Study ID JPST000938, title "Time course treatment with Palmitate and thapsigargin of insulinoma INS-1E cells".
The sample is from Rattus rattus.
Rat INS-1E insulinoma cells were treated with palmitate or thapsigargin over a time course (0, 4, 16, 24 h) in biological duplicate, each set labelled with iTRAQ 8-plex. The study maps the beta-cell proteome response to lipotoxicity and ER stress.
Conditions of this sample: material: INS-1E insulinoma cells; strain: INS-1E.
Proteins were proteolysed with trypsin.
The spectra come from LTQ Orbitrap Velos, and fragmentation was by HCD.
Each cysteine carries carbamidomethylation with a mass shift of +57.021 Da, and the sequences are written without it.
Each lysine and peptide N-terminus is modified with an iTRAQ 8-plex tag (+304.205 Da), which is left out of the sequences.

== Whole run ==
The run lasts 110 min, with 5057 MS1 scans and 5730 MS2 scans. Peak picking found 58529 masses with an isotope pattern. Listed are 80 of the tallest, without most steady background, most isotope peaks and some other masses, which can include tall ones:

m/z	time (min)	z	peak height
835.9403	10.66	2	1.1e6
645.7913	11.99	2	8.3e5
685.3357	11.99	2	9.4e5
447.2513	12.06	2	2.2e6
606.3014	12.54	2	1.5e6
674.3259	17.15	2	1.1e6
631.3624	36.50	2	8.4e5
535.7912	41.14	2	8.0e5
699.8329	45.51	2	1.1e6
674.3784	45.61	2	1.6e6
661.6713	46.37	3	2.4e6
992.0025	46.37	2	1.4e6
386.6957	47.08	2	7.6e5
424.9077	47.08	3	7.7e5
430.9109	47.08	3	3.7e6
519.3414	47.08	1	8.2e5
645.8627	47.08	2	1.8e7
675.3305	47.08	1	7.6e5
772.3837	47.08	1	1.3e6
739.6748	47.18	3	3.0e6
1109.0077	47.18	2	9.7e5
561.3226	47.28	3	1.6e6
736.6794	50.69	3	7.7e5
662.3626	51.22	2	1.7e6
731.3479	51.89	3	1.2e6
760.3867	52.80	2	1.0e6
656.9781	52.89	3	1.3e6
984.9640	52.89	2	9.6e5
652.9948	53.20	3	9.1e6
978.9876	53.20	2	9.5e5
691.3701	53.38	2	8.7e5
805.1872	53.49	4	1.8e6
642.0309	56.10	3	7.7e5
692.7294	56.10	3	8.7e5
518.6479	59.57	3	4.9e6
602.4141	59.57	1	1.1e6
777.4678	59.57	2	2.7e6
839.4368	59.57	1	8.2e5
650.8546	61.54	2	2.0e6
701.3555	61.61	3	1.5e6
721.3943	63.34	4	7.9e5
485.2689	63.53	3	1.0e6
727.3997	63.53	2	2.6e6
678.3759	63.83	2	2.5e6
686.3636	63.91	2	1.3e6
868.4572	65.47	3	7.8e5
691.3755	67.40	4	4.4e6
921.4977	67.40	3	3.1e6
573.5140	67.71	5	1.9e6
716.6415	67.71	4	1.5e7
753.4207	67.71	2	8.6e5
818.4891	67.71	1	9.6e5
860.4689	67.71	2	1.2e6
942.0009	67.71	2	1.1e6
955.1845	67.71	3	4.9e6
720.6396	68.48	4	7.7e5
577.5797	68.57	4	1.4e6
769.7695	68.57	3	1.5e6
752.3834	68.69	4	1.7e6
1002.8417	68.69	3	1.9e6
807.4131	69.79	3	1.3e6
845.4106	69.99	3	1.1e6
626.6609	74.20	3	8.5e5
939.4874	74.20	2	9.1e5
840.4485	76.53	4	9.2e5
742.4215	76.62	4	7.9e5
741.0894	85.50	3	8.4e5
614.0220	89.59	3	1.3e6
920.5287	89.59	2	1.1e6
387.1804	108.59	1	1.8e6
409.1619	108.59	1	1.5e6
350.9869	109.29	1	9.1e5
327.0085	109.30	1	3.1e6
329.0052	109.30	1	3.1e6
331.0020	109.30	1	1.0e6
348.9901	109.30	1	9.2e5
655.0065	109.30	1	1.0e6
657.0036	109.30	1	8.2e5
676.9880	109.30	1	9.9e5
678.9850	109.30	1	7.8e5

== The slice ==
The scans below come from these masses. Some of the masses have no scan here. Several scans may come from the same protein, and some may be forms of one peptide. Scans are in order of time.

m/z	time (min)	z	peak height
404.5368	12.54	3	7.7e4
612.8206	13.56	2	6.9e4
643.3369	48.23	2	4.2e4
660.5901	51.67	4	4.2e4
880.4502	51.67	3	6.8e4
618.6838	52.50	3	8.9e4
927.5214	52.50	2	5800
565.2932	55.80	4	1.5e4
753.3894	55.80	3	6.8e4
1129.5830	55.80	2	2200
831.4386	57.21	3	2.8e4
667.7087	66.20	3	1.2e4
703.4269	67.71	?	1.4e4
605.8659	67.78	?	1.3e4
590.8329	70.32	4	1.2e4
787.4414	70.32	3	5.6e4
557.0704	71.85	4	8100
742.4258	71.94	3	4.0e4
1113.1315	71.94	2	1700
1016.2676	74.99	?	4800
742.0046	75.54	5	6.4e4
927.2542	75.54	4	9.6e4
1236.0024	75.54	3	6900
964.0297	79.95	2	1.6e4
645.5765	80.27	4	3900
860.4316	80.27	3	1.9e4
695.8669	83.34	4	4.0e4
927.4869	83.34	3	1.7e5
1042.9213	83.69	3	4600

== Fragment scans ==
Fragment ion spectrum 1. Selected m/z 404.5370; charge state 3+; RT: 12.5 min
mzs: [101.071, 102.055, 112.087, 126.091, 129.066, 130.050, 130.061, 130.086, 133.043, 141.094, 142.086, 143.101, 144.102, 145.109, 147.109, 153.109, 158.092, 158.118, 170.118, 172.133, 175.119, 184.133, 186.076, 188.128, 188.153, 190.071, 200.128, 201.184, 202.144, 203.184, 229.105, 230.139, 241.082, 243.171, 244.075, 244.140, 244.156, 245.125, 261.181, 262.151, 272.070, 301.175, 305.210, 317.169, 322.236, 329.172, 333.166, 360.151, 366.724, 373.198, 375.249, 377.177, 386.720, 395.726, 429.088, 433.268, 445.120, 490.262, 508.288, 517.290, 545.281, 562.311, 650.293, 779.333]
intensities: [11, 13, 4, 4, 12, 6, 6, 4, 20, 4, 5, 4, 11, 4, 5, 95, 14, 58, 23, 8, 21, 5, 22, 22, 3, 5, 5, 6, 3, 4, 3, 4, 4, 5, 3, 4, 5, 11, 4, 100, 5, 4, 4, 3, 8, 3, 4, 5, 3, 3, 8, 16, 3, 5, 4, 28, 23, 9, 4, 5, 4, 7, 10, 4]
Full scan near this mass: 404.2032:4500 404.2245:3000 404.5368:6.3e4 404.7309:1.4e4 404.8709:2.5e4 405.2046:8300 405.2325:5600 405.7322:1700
Potential peptides: no reliable match

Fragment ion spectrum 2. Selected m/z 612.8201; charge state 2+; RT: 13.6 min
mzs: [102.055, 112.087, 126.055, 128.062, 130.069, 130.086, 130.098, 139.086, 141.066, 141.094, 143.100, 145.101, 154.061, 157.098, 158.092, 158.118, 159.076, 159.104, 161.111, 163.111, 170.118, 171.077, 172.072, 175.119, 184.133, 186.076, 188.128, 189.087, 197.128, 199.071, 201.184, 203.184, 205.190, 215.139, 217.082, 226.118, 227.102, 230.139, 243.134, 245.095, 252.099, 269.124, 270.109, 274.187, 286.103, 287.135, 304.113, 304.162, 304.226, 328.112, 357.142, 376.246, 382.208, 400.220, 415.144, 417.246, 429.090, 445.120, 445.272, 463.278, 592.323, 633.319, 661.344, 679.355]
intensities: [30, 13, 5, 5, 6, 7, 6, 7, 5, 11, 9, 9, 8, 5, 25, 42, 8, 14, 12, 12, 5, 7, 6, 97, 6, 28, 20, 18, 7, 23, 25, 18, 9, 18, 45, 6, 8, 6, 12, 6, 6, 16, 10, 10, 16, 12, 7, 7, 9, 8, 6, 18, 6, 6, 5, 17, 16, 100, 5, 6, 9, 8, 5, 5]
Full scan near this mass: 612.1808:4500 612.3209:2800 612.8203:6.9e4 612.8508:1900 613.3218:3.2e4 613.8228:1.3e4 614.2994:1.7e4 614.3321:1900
Potential peptides:
- ASESELER, 99%
Fragment ions:
175.119	y1
304.162	y2
417.246	y3
633.319	y5
376.246	b1
463.278	b2
592.323	b3
679.355	b4
158.092	y1-NH3
287.135	y2-NH3
400.220	y3-NH3
445.272	b2-H2O
661.344	b4-H2O
286.103	internal SES-H2O
304.113	internal SES
102.055	imm(E)
112.087	imm(R-NH3)

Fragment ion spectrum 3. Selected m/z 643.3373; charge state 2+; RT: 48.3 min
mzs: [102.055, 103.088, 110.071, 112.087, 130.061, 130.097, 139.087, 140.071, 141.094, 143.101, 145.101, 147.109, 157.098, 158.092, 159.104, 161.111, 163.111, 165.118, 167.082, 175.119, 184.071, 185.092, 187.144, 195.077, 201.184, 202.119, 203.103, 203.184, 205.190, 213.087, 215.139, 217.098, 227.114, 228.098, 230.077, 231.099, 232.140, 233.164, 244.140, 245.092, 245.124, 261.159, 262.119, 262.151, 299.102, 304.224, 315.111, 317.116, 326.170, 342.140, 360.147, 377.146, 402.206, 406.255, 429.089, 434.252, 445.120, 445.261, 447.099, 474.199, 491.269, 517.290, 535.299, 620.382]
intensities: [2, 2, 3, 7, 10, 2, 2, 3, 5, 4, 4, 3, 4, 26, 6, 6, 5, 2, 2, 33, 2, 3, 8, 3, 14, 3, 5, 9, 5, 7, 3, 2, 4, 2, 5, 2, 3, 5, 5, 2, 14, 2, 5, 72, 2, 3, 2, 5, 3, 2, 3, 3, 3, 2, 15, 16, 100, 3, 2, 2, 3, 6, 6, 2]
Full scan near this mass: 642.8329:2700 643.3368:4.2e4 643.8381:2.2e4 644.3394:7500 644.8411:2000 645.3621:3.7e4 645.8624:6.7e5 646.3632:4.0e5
Potential peptides:
- ETLFNDSR, 99%
Fragment ions:
175.119	y1
262.151	y2
434.252	b1
535.299	b2
158.092	y1-NH3
244.140	y2-H2O
245.124	y2-NH3
360.147	y3-NH3
474.199	y4-NH3
517.290	b2-H2O
406.255	a1
620.382	a3
377.146	internal FND
102.055	imm(E)
112.087	imm(R-NH3)

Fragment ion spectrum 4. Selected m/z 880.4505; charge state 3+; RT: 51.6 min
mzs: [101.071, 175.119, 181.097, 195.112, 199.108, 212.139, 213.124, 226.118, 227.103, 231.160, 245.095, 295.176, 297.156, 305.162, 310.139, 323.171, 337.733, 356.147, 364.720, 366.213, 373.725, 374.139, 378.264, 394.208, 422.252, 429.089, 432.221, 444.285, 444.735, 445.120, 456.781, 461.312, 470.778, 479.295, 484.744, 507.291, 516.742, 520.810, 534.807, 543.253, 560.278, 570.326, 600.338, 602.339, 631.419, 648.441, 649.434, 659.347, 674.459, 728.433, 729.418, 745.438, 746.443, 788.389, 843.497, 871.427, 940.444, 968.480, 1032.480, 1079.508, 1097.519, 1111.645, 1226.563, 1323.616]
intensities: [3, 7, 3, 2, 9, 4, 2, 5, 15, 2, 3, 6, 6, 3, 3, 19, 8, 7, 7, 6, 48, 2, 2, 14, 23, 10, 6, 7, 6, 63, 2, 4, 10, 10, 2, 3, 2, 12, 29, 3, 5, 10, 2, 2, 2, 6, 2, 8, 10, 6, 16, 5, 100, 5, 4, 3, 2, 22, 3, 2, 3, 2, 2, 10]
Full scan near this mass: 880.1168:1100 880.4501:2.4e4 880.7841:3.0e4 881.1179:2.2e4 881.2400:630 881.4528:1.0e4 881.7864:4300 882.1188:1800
Potential peptides:
- RIGDPPQALPEEPM[Oxidation]EVQGAER, 99%
Fragment ions:
175.119	y1
432.221	y4
560.278	y5
659.347	y6
788.389	y7
1032.480	y9
516.742	y9(2+)
461.312	b1
231.160	b1(2+)
631.419	b3
746.443	b4
373.725	b4(2+)
843.497	b5
422.252	b5(2+)
470.778	b6(2+)
534.807	b7(2+)
570.326	b8(2+)
543.253	y5-NH3
871.427	y8-CH4SO
968.480	y9-CH4SO
484.744	y9-CH4SO(2+)
1097.519	y10-CH4SO
1226.563	y11-CH4SO
1323.616	y12-CH4SO
728.433	b4-H2O
729.418	b4-NH3
364.720	b4-H2O(2+)
195.112	internal PP
199.108	internal PE-CO
226.118	internal PQ
227.103	internal PE
245.095	internal PM[Oxidation]
297.156	internal PQA
310.139	internal DPP
323.171	internal PPQ
356.147	internal PEE
374.139	internal EPM[Oxidation]
394.208	internal PPQA
507.291	internal PPQAL
101.071	imm(Q)

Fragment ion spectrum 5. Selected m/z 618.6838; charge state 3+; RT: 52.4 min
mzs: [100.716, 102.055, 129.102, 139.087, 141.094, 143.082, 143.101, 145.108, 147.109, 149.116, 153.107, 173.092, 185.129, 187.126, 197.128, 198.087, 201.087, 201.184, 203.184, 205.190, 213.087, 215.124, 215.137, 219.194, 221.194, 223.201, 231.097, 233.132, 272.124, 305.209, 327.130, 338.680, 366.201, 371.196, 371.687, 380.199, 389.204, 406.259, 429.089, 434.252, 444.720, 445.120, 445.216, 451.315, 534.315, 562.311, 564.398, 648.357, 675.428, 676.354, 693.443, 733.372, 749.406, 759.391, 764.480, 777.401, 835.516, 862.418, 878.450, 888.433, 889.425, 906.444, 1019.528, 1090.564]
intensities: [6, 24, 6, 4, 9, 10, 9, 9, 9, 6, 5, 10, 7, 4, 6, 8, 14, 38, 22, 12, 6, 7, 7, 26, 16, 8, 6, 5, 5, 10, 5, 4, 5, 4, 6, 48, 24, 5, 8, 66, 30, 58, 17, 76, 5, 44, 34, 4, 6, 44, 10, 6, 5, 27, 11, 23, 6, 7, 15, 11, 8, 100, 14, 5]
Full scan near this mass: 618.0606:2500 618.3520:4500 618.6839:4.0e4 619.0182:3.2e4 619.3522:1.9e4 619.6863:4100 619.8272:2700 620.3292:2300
Potential peptides:
- EQNTELAAELK, 99%
Fragment ions:
451.315	y1
564.398	y2
693.443	y3
764.480	y4
835.516	y5
434.252	b1
562.311	b2
676.354	b3
777.401	b4
906.444	b5
1019.528	b6
1090.564	b7
675.428	y3-H2O
759.391	b4-H2O
888.433	b5-H2O
889.425	b5-NH3
406.259	a1
534.315	a2
648.357	a3
749.406	a4
878.450	a5
143.082	internal AA
173.092	internal AE-CO
185.129	internal LA
201.087	internal AE
213.087	internal TE-H2O
231.097	internal TE
272.124	internal AAE
102.055	imm(E)
305.209	tag ion

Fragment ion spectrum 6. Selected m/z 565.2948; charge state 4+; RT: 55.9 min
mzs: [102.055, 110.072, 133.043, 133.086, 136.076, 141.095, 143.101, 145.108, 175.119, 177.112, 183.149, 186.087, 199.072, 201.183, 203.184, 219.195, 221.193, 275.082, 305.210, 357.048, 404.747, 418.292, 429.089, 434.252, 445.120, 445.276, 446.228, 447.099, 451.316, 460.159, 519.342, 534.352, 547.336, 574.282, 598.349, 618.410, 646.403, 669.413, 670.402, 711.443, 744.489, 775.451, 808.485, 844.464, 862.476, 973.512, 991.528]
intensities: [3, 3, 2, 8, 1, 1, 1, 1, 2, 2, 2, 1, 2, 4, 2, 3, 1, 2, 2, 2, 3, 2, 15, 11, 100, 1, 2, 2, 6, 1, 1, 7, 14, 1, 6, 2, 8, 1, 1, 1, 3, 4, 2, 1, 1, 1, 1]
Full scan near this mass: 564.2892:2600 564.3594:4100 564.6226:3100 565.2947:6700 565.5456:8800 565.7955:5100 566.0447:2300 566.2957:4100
Potential peptides:
- ELVESECGGANPLM[Oxidation]K, 99%
Fragment ions:
451.316	y1
598.349	y2
808.485	y4
404.747	y4(2+)
434.252	b1
547.336	b2
646.403	b3
775.451	b4
862.476	b5
991.528	b6
534.352	y2-CH4SO
744.489	y4-CH4SO
844.464	b5-H2O
973.512	b6-H2O
519.342	a2
618.410	a3
186.087	internal GGA
275.082	internal CGG
102.055	imm(E)
133.043	imm(C(cam))
305.210	tag ion

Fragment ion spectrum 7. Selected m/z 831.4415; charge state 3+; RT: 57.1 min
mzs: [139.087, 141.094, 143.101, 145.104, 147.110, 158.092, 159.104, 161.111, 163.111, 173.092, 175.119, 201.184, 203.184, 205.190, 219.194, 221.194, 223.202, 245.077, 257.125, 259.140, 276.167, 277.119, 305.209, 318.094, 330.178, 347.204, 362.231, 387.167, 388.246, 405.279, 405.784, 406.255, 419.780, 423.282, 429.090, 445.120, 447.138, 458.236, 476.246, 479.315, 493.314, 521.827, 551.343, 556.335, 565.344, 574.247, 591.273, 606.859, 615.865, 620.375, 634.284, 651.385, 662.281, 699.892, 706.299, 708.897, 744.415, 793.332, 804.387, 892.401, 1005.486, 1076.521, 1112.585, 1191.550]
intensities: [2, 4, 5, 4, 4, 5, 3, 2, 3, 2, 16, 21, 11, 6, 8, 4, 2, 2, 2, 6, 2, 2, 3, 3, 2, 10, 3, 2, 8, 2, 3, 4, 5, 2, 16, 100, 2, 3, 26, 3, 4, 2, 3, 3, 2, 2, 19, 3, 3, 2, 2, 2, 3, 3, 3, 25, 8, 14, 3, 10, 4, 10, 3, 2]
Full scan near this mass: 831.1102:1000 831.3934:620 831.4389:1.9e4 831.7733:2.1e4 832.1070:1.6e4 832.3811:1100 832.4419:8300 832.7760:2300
Potential peptides:
- TKFGSTADALVSDDEATR, 99%
Fragment ions:
175.119	y1
276.167	y2
347.204	y3
476.246	y4
591.273	y5
706.299	y6
793.332	y7
892.401	y8
1005.486	y9
1076.521	y10
1191.550	y11
406.255	b1
419.780	b2(2+)
493.314	b3(2+)
521.827	b4(2+)
565.344	b5(2+)
615.865	b6(2+)
651.385	b7(2+)
708.897	b8(2+)
744.415	b9(2+)
158.092	y1-NH3
259.140	y2-NH3
330.178	y3-NH3
458.236	y4-H2O
574.247	y5-NH3
556.335	b5-H2O(2+)
606.859	b6-H2O(2+)
699.892	b8-H2O(2+)
173.092	internal TA
245.077	internal DE
318.094	internal SDD
447.138	internal SDDE
305.209	tag ion

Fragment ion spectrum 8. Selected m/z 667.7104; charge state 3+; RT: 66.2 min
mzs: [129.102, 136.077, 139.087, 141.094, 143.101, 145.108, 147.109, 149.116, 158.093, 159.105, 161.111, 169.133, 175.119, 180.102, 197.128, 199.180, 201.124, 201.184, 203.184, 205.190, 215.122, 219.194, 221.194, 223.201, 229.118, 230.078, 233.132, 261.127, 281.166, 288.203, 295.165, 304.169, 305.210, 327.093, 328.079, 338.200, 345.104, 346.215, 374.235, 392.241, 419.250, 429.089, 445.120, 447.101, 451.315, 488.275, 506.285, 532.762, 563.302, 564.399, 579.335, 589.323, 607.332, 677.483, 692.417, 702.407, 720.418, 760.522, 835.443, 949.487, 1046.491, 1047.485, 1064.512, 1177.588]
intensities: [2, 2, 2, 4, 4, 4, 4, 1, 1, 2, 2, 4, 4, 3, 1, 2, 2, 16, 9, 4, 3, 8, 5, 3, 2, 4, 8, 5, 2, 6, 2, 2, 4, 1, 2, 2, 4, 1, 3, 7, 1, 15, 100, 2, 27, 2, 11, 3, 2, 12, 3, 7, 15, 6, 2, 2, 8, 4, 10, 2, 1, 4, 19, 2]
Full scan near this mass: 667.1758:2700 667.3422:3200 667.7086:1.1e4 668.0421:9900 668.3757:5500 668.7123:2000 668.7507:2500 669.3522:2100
Potential peptides: no reliable match

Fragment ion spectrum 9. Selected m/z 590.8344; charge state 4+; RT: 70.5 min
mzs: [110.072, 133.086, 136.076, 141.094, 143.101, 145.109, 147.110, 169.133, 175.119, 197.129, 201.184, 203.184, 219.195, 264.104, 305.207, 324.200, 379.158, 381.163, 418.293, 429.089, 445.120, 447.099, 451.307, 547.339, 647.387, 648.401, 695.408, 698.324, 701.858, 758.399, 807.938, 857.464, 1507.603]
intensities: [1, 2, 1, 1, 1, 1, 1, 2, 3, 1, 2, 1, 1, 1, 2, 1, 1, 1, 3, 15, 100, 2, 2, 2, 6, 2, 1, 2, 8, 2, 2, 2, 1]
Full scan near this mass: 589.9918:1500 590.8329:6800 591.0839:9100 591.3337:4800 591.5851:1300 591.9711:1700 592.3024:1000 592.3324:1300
Potential peptides:
- IEPVEGSRDDIVVPVYLR, 90%
Fragment ions:
175.119	y1
647.387	y5
324.200	y5(2+)
418.293	b1
547.339	b2
701.858	b10(2+)
758.399	b11(2+)
807.938	b12(2+)
857.464	b13(2+)
136.076	imm(Y)
305.207	tag ion
648.401	y5 iso1

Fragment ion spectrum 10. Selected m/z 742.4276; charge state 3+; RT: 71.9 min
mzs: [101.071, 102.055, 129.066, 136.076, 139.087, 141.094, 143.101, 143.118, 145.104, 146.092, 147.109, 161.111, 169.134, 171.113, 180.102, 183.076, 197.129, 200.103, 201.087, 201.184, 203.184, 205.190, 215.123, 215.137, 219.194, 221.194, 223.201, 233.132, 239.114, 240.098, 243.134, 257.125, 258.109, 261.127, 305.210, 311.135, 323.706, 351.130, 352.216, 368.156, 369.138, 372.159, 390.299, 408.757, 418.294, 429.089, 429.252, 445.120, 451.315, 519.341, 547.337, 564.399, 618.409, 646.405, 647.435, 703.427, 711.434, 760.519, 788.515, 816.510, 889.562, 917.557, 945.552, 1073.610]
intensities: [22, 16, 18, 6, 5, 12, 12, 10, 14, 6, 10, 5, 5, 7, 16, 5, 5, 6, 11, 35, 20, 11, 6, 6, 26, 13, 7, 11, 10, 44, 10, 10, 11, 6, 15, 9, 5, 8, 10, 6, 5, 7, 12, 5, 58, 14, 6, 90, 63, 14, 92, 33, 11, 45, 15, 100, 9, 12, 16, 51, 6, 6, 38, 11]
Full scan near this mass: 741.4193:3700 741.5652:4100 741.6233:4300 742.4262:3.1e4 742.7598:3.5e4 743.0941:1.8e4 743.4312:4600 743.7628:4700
Potential peptides:
- LEVGLEQQAELM[Oxidation]LK, 99%
Fragment ions:
451.315	y1
564.399	y2
711.434	y3
418.294	b1
547.337	b2
646.405	b3
703.427	b4
816.510	b5
945.552	b6
1073.610	b7
647.435	y3-CH4SO
760.519	y4-CH4SO
889.562	y5-CH4SO
390.299	a1
519.341	a2
618.409	a3
788.515	a5
917.557	a6
143.118	internal GL-CO
171.113	internal GL
183.076	internal AE-H2O
200.103	internal QA
201.087	internal AE
215.137	internal LE-CO
233.132	internal LM[Oxidation]-CO
240.098	internal EQ-H2O
243.134	internal LE
257.125	internal QQ
258.109	internal EQ
261.127	internal LM[Oxidation]
101.071	imm(Q)
102.055	imm(E)
305.210	tag ion

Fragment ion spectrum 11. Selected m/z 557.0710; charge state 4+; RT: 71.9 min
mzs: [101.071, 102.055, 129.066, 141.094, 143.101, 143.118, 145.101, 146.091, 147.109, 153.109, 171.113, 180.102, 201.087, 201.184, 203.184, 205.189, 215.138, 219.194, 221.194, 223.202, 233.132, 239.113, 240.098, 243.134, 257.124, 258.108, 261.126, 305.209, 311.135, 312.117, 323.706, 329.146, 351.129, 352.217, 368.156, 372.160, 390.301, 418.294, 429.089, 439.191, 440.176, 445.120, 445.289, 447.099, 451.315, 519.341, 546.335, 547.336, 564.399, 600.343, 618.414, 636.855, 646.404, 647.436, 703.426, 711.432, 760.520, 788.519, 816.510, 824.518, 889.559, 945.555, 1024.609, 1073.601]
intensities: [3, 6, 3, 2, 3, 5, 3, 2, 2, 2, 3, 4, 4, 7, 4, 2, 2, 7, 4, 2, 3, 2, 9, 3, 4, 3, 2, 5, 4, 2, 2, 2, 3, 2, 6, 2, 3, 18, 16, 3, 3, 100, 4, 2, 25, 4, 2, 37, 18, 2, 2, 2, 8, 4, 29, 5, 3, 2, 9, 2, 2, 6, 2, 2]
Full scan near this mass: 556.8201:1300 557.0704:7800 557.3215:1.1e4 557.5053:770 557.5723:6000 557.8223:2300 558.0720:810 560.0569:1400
Same neutral mass as scan 10, at another charge and at about the same time. Recurring here: scan 10's b3, b4, b5, b6, b7, y1, y2 and y3.
Potential peptides:
- LEVGLEQQAELM[Oxidation]LK, 99%
Fragment ions:
451.315	y1
564.399	y2
711.432	y3
824.518	y4
418.294	b1
547.336	b2
646.404	b3
703.426	b4
816.510	b5
945.555	b6
1073.601	b7
647.436	y3-CH4SO
760.520	y4-CH4SO
889.559	y5-CH4SO
390.301	a1
519.341	a2
618.414	a3
788.519	a5
311.135	internal QAE-H2O
329.146	internal QAE
101.071	imm(Q)
102.055	imm(E)
305.209	tag ion

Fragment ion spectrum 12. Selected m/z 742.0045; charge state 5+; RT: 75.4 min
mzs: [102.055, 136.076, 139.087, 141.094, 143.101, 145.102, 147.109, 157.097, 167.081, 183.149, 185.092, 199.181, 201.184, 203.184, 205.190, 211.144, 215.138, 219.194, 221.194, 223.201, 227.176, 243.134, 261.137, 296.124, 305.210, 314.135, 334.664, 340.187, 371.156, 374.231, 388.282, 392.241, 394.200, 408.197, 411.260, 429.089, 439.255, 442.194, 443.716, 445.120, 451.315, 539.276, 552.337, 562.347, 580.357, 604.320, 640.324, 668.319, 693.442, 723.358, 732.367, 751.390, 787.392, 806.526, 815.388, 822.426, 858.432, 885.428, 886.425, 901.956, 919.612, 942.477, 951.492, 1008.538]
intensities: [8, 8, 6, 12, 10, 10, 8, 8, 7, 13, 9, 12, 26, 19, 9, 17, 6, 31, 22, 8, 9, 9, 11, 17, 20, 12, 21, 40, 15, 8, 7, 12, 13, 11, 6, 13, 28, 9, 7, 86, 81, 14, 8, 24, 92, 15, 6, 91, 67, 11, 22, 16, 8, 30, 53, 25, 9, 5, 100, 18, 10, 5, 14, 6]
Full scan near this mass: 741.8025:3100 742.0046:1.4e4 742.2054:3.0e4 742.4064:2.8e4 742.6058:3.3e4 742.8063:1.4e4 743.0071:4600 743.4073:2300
Potential peptides:
- SM[Oxidation]EFAPSEGAGTQDSTKPLEVLLLEK, 90%
Fragment ions:
451.315	y1
580.357	y2
693.442	y3
806.526	y4
919.612	y5
392.241	b1
539.276	b2
668.319	b3
815.388	b4
886.425	b5
562.347	y2-H2O
604.320	b3-CH4SO
751.390	b4-CH4SO
822.426	b5-CH4SO
640.324	a3
787.392	a4
858.432	a5
157.097	internal PS-CO
167.081	internal PS-H2O
183.149	internal PL-CO
185.092	internal PS
199.181	internal LL-CO
211.144	internal PL
215.138	internal LE-CO
227.176	internal LL
243.134	internal LE
296.124	internal PSE-H2O
314.135	internal PSE
340.187	internal PLE
371.156	internal PSEG
439.255	internal PLEV
442.194	internal PSEGA
552.337	internal PLEVL
102.055	imm(E)
305.210	tag ion

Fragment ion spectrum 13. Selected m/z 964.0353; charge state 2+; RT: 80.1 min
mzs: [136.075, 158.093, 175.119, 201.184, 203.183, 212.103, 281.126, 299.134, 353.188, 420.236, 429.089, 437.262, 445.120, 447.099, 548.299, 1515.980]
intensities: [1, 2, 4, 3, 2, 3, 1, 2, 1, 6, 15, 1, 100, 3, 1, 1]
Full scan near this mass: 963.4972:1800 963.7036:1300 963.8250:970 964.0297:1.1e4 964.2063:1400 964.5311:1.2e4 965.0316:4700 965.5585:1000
Potential peptides: none found

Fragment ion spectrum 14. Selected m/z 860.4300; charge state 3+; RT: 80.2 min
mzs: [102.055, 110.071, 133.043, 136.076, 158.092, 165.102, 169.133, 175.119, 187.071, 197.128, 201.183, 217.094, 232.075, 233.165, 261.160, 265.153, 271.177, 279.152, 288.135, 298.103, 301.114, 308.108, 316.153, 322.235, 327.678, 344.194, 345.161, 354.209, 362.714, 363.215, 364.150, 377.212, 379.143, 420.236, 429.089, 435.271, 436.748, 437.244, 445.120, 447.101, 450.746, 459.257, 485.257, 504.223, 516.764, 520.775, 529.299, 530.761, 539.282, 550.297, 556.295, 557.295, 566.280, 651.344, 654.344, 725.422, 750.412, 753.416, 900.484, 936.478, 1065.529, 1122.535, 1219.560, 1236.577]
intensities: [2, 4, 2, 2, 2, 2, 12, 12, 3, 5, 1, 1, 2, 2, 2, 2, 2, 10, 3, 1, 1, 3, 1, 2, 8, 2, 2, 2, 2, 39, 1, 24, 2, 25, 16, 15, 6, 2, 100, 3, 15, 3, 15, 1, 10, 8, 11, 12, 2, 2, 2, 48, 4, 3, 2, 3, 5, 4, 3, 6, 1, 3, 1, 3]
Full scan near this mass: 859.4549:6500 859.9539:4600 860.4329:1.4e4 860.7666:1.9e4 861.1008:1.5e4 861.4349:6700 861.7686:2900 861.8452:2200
Potential peptides:
- DHPVFCALVNGEGEVTDFLR, 99%
Fragment ions:
175.119	y1
435.271	y3
550.297	y4
651.344	y5
750.412	y6
936.478	y8
1122.535	y10
1236.577	y11
420.236	b1
557.295	b2
279.152	b2(2+)
654.344	b3
327.678	b3(2+)
753.416	b4
377.212	b4(2+)
900.484	b5
450.746	b5(2+)
530.761	b6(2+)
566.280	b7(2+)
158.092	y1-NH3
271.177	y2-NH3
1219.560	y11-NH3
539.282	b2-H2O
529.299	a2
725.422	a4
169.133	internal PV-CO
187.071	internal GE
197.128	internal PV
232.075	internal CA
233.165	internal FL-CO
261.160	internal FL
301.114	internal NGE
308.108	internal FC
316.153	internal VTD
344.194	internal PVF
345.161	internal CAL
364.150	internal TDF
379.143	internal FCA
504.223	internal PVFC
102.055	imm(E)
110.071	imm(H)
133.043	imm(C(cam))

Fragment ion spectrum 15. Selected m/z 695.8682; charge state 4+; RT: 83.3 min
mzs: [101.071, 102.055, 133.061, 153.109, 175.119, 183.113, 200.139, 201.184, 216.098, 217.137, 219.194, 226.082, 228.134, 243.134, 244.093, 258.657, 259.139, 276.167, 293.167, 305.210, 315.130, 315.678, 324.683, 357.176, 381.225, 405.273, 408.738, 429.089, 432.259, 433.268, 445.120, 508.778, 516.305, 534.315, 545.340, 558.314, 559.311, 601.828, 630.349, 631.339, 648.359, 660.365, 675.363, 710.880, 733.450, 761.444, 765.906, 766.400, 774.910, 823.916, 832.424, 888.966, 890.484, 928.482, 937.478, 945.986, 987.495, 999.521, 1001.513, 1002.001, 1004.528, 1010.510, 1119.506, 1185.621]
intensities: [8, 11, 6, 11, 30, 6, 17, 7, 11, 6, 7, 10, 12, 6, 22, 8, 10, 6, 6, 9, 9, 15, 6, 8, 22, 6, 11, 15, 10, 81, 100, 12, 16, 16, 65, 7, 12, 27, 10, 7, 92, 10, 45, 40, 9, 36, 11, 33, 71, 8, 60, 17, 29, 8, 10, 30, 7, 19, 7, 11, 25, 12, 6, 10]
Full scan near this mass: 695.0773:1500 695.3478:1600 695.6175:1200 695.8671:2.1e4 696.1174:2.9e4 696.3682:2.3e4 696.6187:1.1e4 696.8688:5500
Potential peptides:
- QTNLENLDQAFSVAERDLGVTR, 99%
Fragment ions:
175.119	y1
276.167	y2
432.259	y4
545.340	y5
660.365	y6
408.738	y7(2+)
508.778	y9(2+)
558.314	y10(2+)
601.828	y11(2+)
675.363	y12(2+)
710.880	y13(2+)
774.910	y14(2+)
832.424	y15(2+)
888.966	y16(2+)
945.986	y17(2+)
1010.510	y18(2+)
433.268	b1
534.315	b2
648.359	b3
761.444	b4
890.484	b5
1004.528	b6
259.139	y2-NH3
928.482	y8-NH3
999.521	y9-NH3
1185.621	y11-NH3
765.906	y14-H2O(2+)
766.400	y14-NH3(2+)
823.916	y15-NH3(2+)
937.478	y17-NH3(2+)
1002.001	y18-NH3(2+)
516.305	b2-H2O
630.349	b3-H2O
631.339	b3-NH3
405.273	a1
733.450	a4
200.139	internal NL-CO
216.098	internal TN
226.082	internal EN-H2O
228.134	internal NL
243.134	internal LE
244.093	internal EN
315.130	internal DQA
357.176	internal NLE
101.071	imm(Q)
102.055	imm(E)
305.210	tag ion

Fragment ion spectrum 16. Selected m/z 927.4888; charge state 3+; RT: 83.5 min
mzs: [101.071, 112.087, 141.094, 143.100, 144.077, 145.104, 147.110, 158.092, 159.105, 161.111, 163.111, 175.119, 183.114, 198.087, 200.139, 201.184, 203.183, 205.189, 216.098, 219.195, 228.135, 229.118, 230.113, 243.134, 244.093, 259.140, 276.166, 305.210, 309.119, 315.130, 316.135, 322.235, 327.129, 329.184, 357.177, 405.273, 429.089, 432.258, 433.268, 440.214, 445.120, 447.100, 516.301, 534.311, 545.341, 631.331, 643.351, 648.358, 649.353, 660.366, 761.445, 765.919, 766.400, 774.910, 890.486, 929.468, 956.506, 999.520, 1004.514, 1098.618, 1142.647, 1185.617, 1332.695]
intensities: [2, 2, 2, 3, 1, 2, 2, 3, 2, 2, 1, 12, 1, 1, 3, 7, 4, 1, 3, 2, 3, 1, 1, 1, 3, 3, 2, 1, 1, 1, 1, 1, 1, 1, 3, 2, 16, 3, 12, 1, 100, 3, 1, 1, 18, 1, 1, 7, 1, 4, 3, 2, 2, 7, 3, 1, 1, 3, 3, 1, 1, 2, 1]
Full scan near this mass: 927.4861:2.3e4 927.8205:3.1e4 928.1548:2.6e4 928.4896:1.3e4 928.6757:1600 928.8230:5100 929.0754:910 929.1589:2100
The same neutral mass as scan 15, at another charge and at about the same time. The peaks in common include that scan's b5, b6, y1, y2, y4, y5, y6 and y14(2+).
Potential peptides:
- QTNLENLDQAFSVAERDLGVTR, 99%
Fragment ions:
175.119	y1
276.166	y2
432.258	y4
545.341	y5
660.366	y6
774.910	y14(2+)
433.268	b1
534.311	b2
648.358	b3
761.445	b4
890.486	b5
1004.514	b6
158.092	y1-NH3
259.140	y2-NH3
999.520	y9-NH3
1185.617	y11-NH3
1332.695	y12-NH3
766.400	y14-NH3(2+)
516.301	b2-H2O
631.331	b3-NH3
405.273	a1
315.130	internal DQA
329.184	internal TNL
357.177	internal NLE
101.071	imm(Q)
112.087	imm(R-NH3)
305.210	tag ion
649.353	b3 iso1

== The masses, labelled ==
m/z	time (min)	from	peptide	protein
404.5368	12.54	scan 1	unknown	-
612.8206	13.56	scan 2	ASESELER	Plec
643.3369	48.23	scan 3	ETLFNDSR	Gripap1
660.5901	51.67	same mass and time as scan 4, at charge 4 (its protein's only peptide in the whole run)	RIGDPPQALPEEPM[Oxidation]EVQGAER	Bag6 (rests on one peptide)
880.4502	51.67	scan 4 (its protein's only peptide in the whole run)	RIGDPPQALPEEPM[Oxidation]EVQGAER	Bag6 (rests on one peptide)
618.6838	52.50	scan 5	EQNTELAAELK	Gripap1
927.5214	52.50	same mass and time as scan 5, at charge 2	EQNTELAAELK	Gripap1
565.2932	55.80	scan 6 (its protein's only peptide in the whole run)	ELVESECGGANPLM[Oxidation]K	Pex5 (rests on one peptide)
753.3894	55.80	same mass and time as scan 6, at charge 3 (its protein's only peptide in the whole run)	ELVESECGGANPLM[Oxidation]K	Pex5 (rests on one peptide)
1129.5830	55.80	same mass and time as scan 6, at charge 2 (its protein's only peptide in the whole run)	ELVESECGGANPLM[Oxidation]K	Pex5 (rests on one peptide)
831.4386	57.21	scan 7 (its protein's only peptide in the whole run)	TKFGSTADALVSDDEATR	Mia3 (rests on one peptide)
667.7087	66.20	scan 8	unknown	-
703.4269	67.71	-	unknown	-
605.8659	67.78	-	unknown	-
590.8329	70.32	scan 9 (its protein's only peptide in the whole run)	IEPVEGSRDDIVVPVYLR	Usp11 (rests on one peptide)
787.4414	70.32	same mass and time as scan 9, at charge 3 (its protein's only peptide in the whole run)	IEPVEGSRDDIVVPVYLR	Usp11 (rests on one peptide)
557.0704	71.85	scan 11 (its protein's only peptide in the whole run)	LEVGLEQQAELM[Oxidation]LK	Birc6 (rests on one peptide)
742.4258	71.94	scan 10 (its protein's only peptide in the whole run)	LEVGLEQQAELM[Oxidation]LK	Birc6 (rests on one peptide)
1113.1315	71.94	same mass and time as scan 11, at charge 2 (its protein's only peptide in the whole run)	LEVGLEQQAELM[Oxidation]LK	Birc6 (rests on one peptide)
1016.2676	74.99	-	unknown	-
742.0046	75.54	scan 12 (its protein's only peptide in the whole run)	SM[Oxidation]EFAPSEGAGTQDSTKPLEVLLLEK	Cux1 (rests on one peptide)
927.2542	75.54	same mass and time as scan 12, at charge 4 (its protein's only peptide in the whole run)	SM[Oxidation]EFAPSEGAGTQDSTKPLEVLLLEK	Cux1 (rests on one peptide)
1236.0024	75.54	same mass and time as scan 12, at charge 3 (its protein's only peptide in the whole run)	SM[Oxidation]EFAPSEGAGTQDSTKPLEVLLLEK	Cux1 (rests on one peptide)
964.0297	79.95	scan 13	unknown	-
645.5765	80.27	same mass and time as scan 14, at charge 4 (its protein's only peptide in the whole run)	DHPVFCALVNGEGEVTDFLR	Supt6h (rests on one peptide)
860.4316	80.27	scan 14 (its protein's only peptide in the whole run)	DHPVFCALVNGEGEVTDFLR	Supt6h (rests on one peptide)
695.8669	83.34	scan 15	QTNLENLDQAFSVAERDLGVTR	Plec
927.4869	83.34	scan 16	QTNLENLDQAFSVAERDLGVTR	Plec
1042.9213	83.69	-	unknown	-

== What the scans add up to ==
- Scans 2, 15 and 16: 2 peptides of Plectin (Plec, P30427, Rattus norvegicus). These scans cover residues 356-377 and 2041-2048 of its 4687 residues.
- Scans 3 and 5: 2 peptides of GRIP1-associated protein 1 (Gripap1, Q9JHZ4, Rattus norvegicus). These scans cover residues 246-253 and 357-367 of its 837 residues.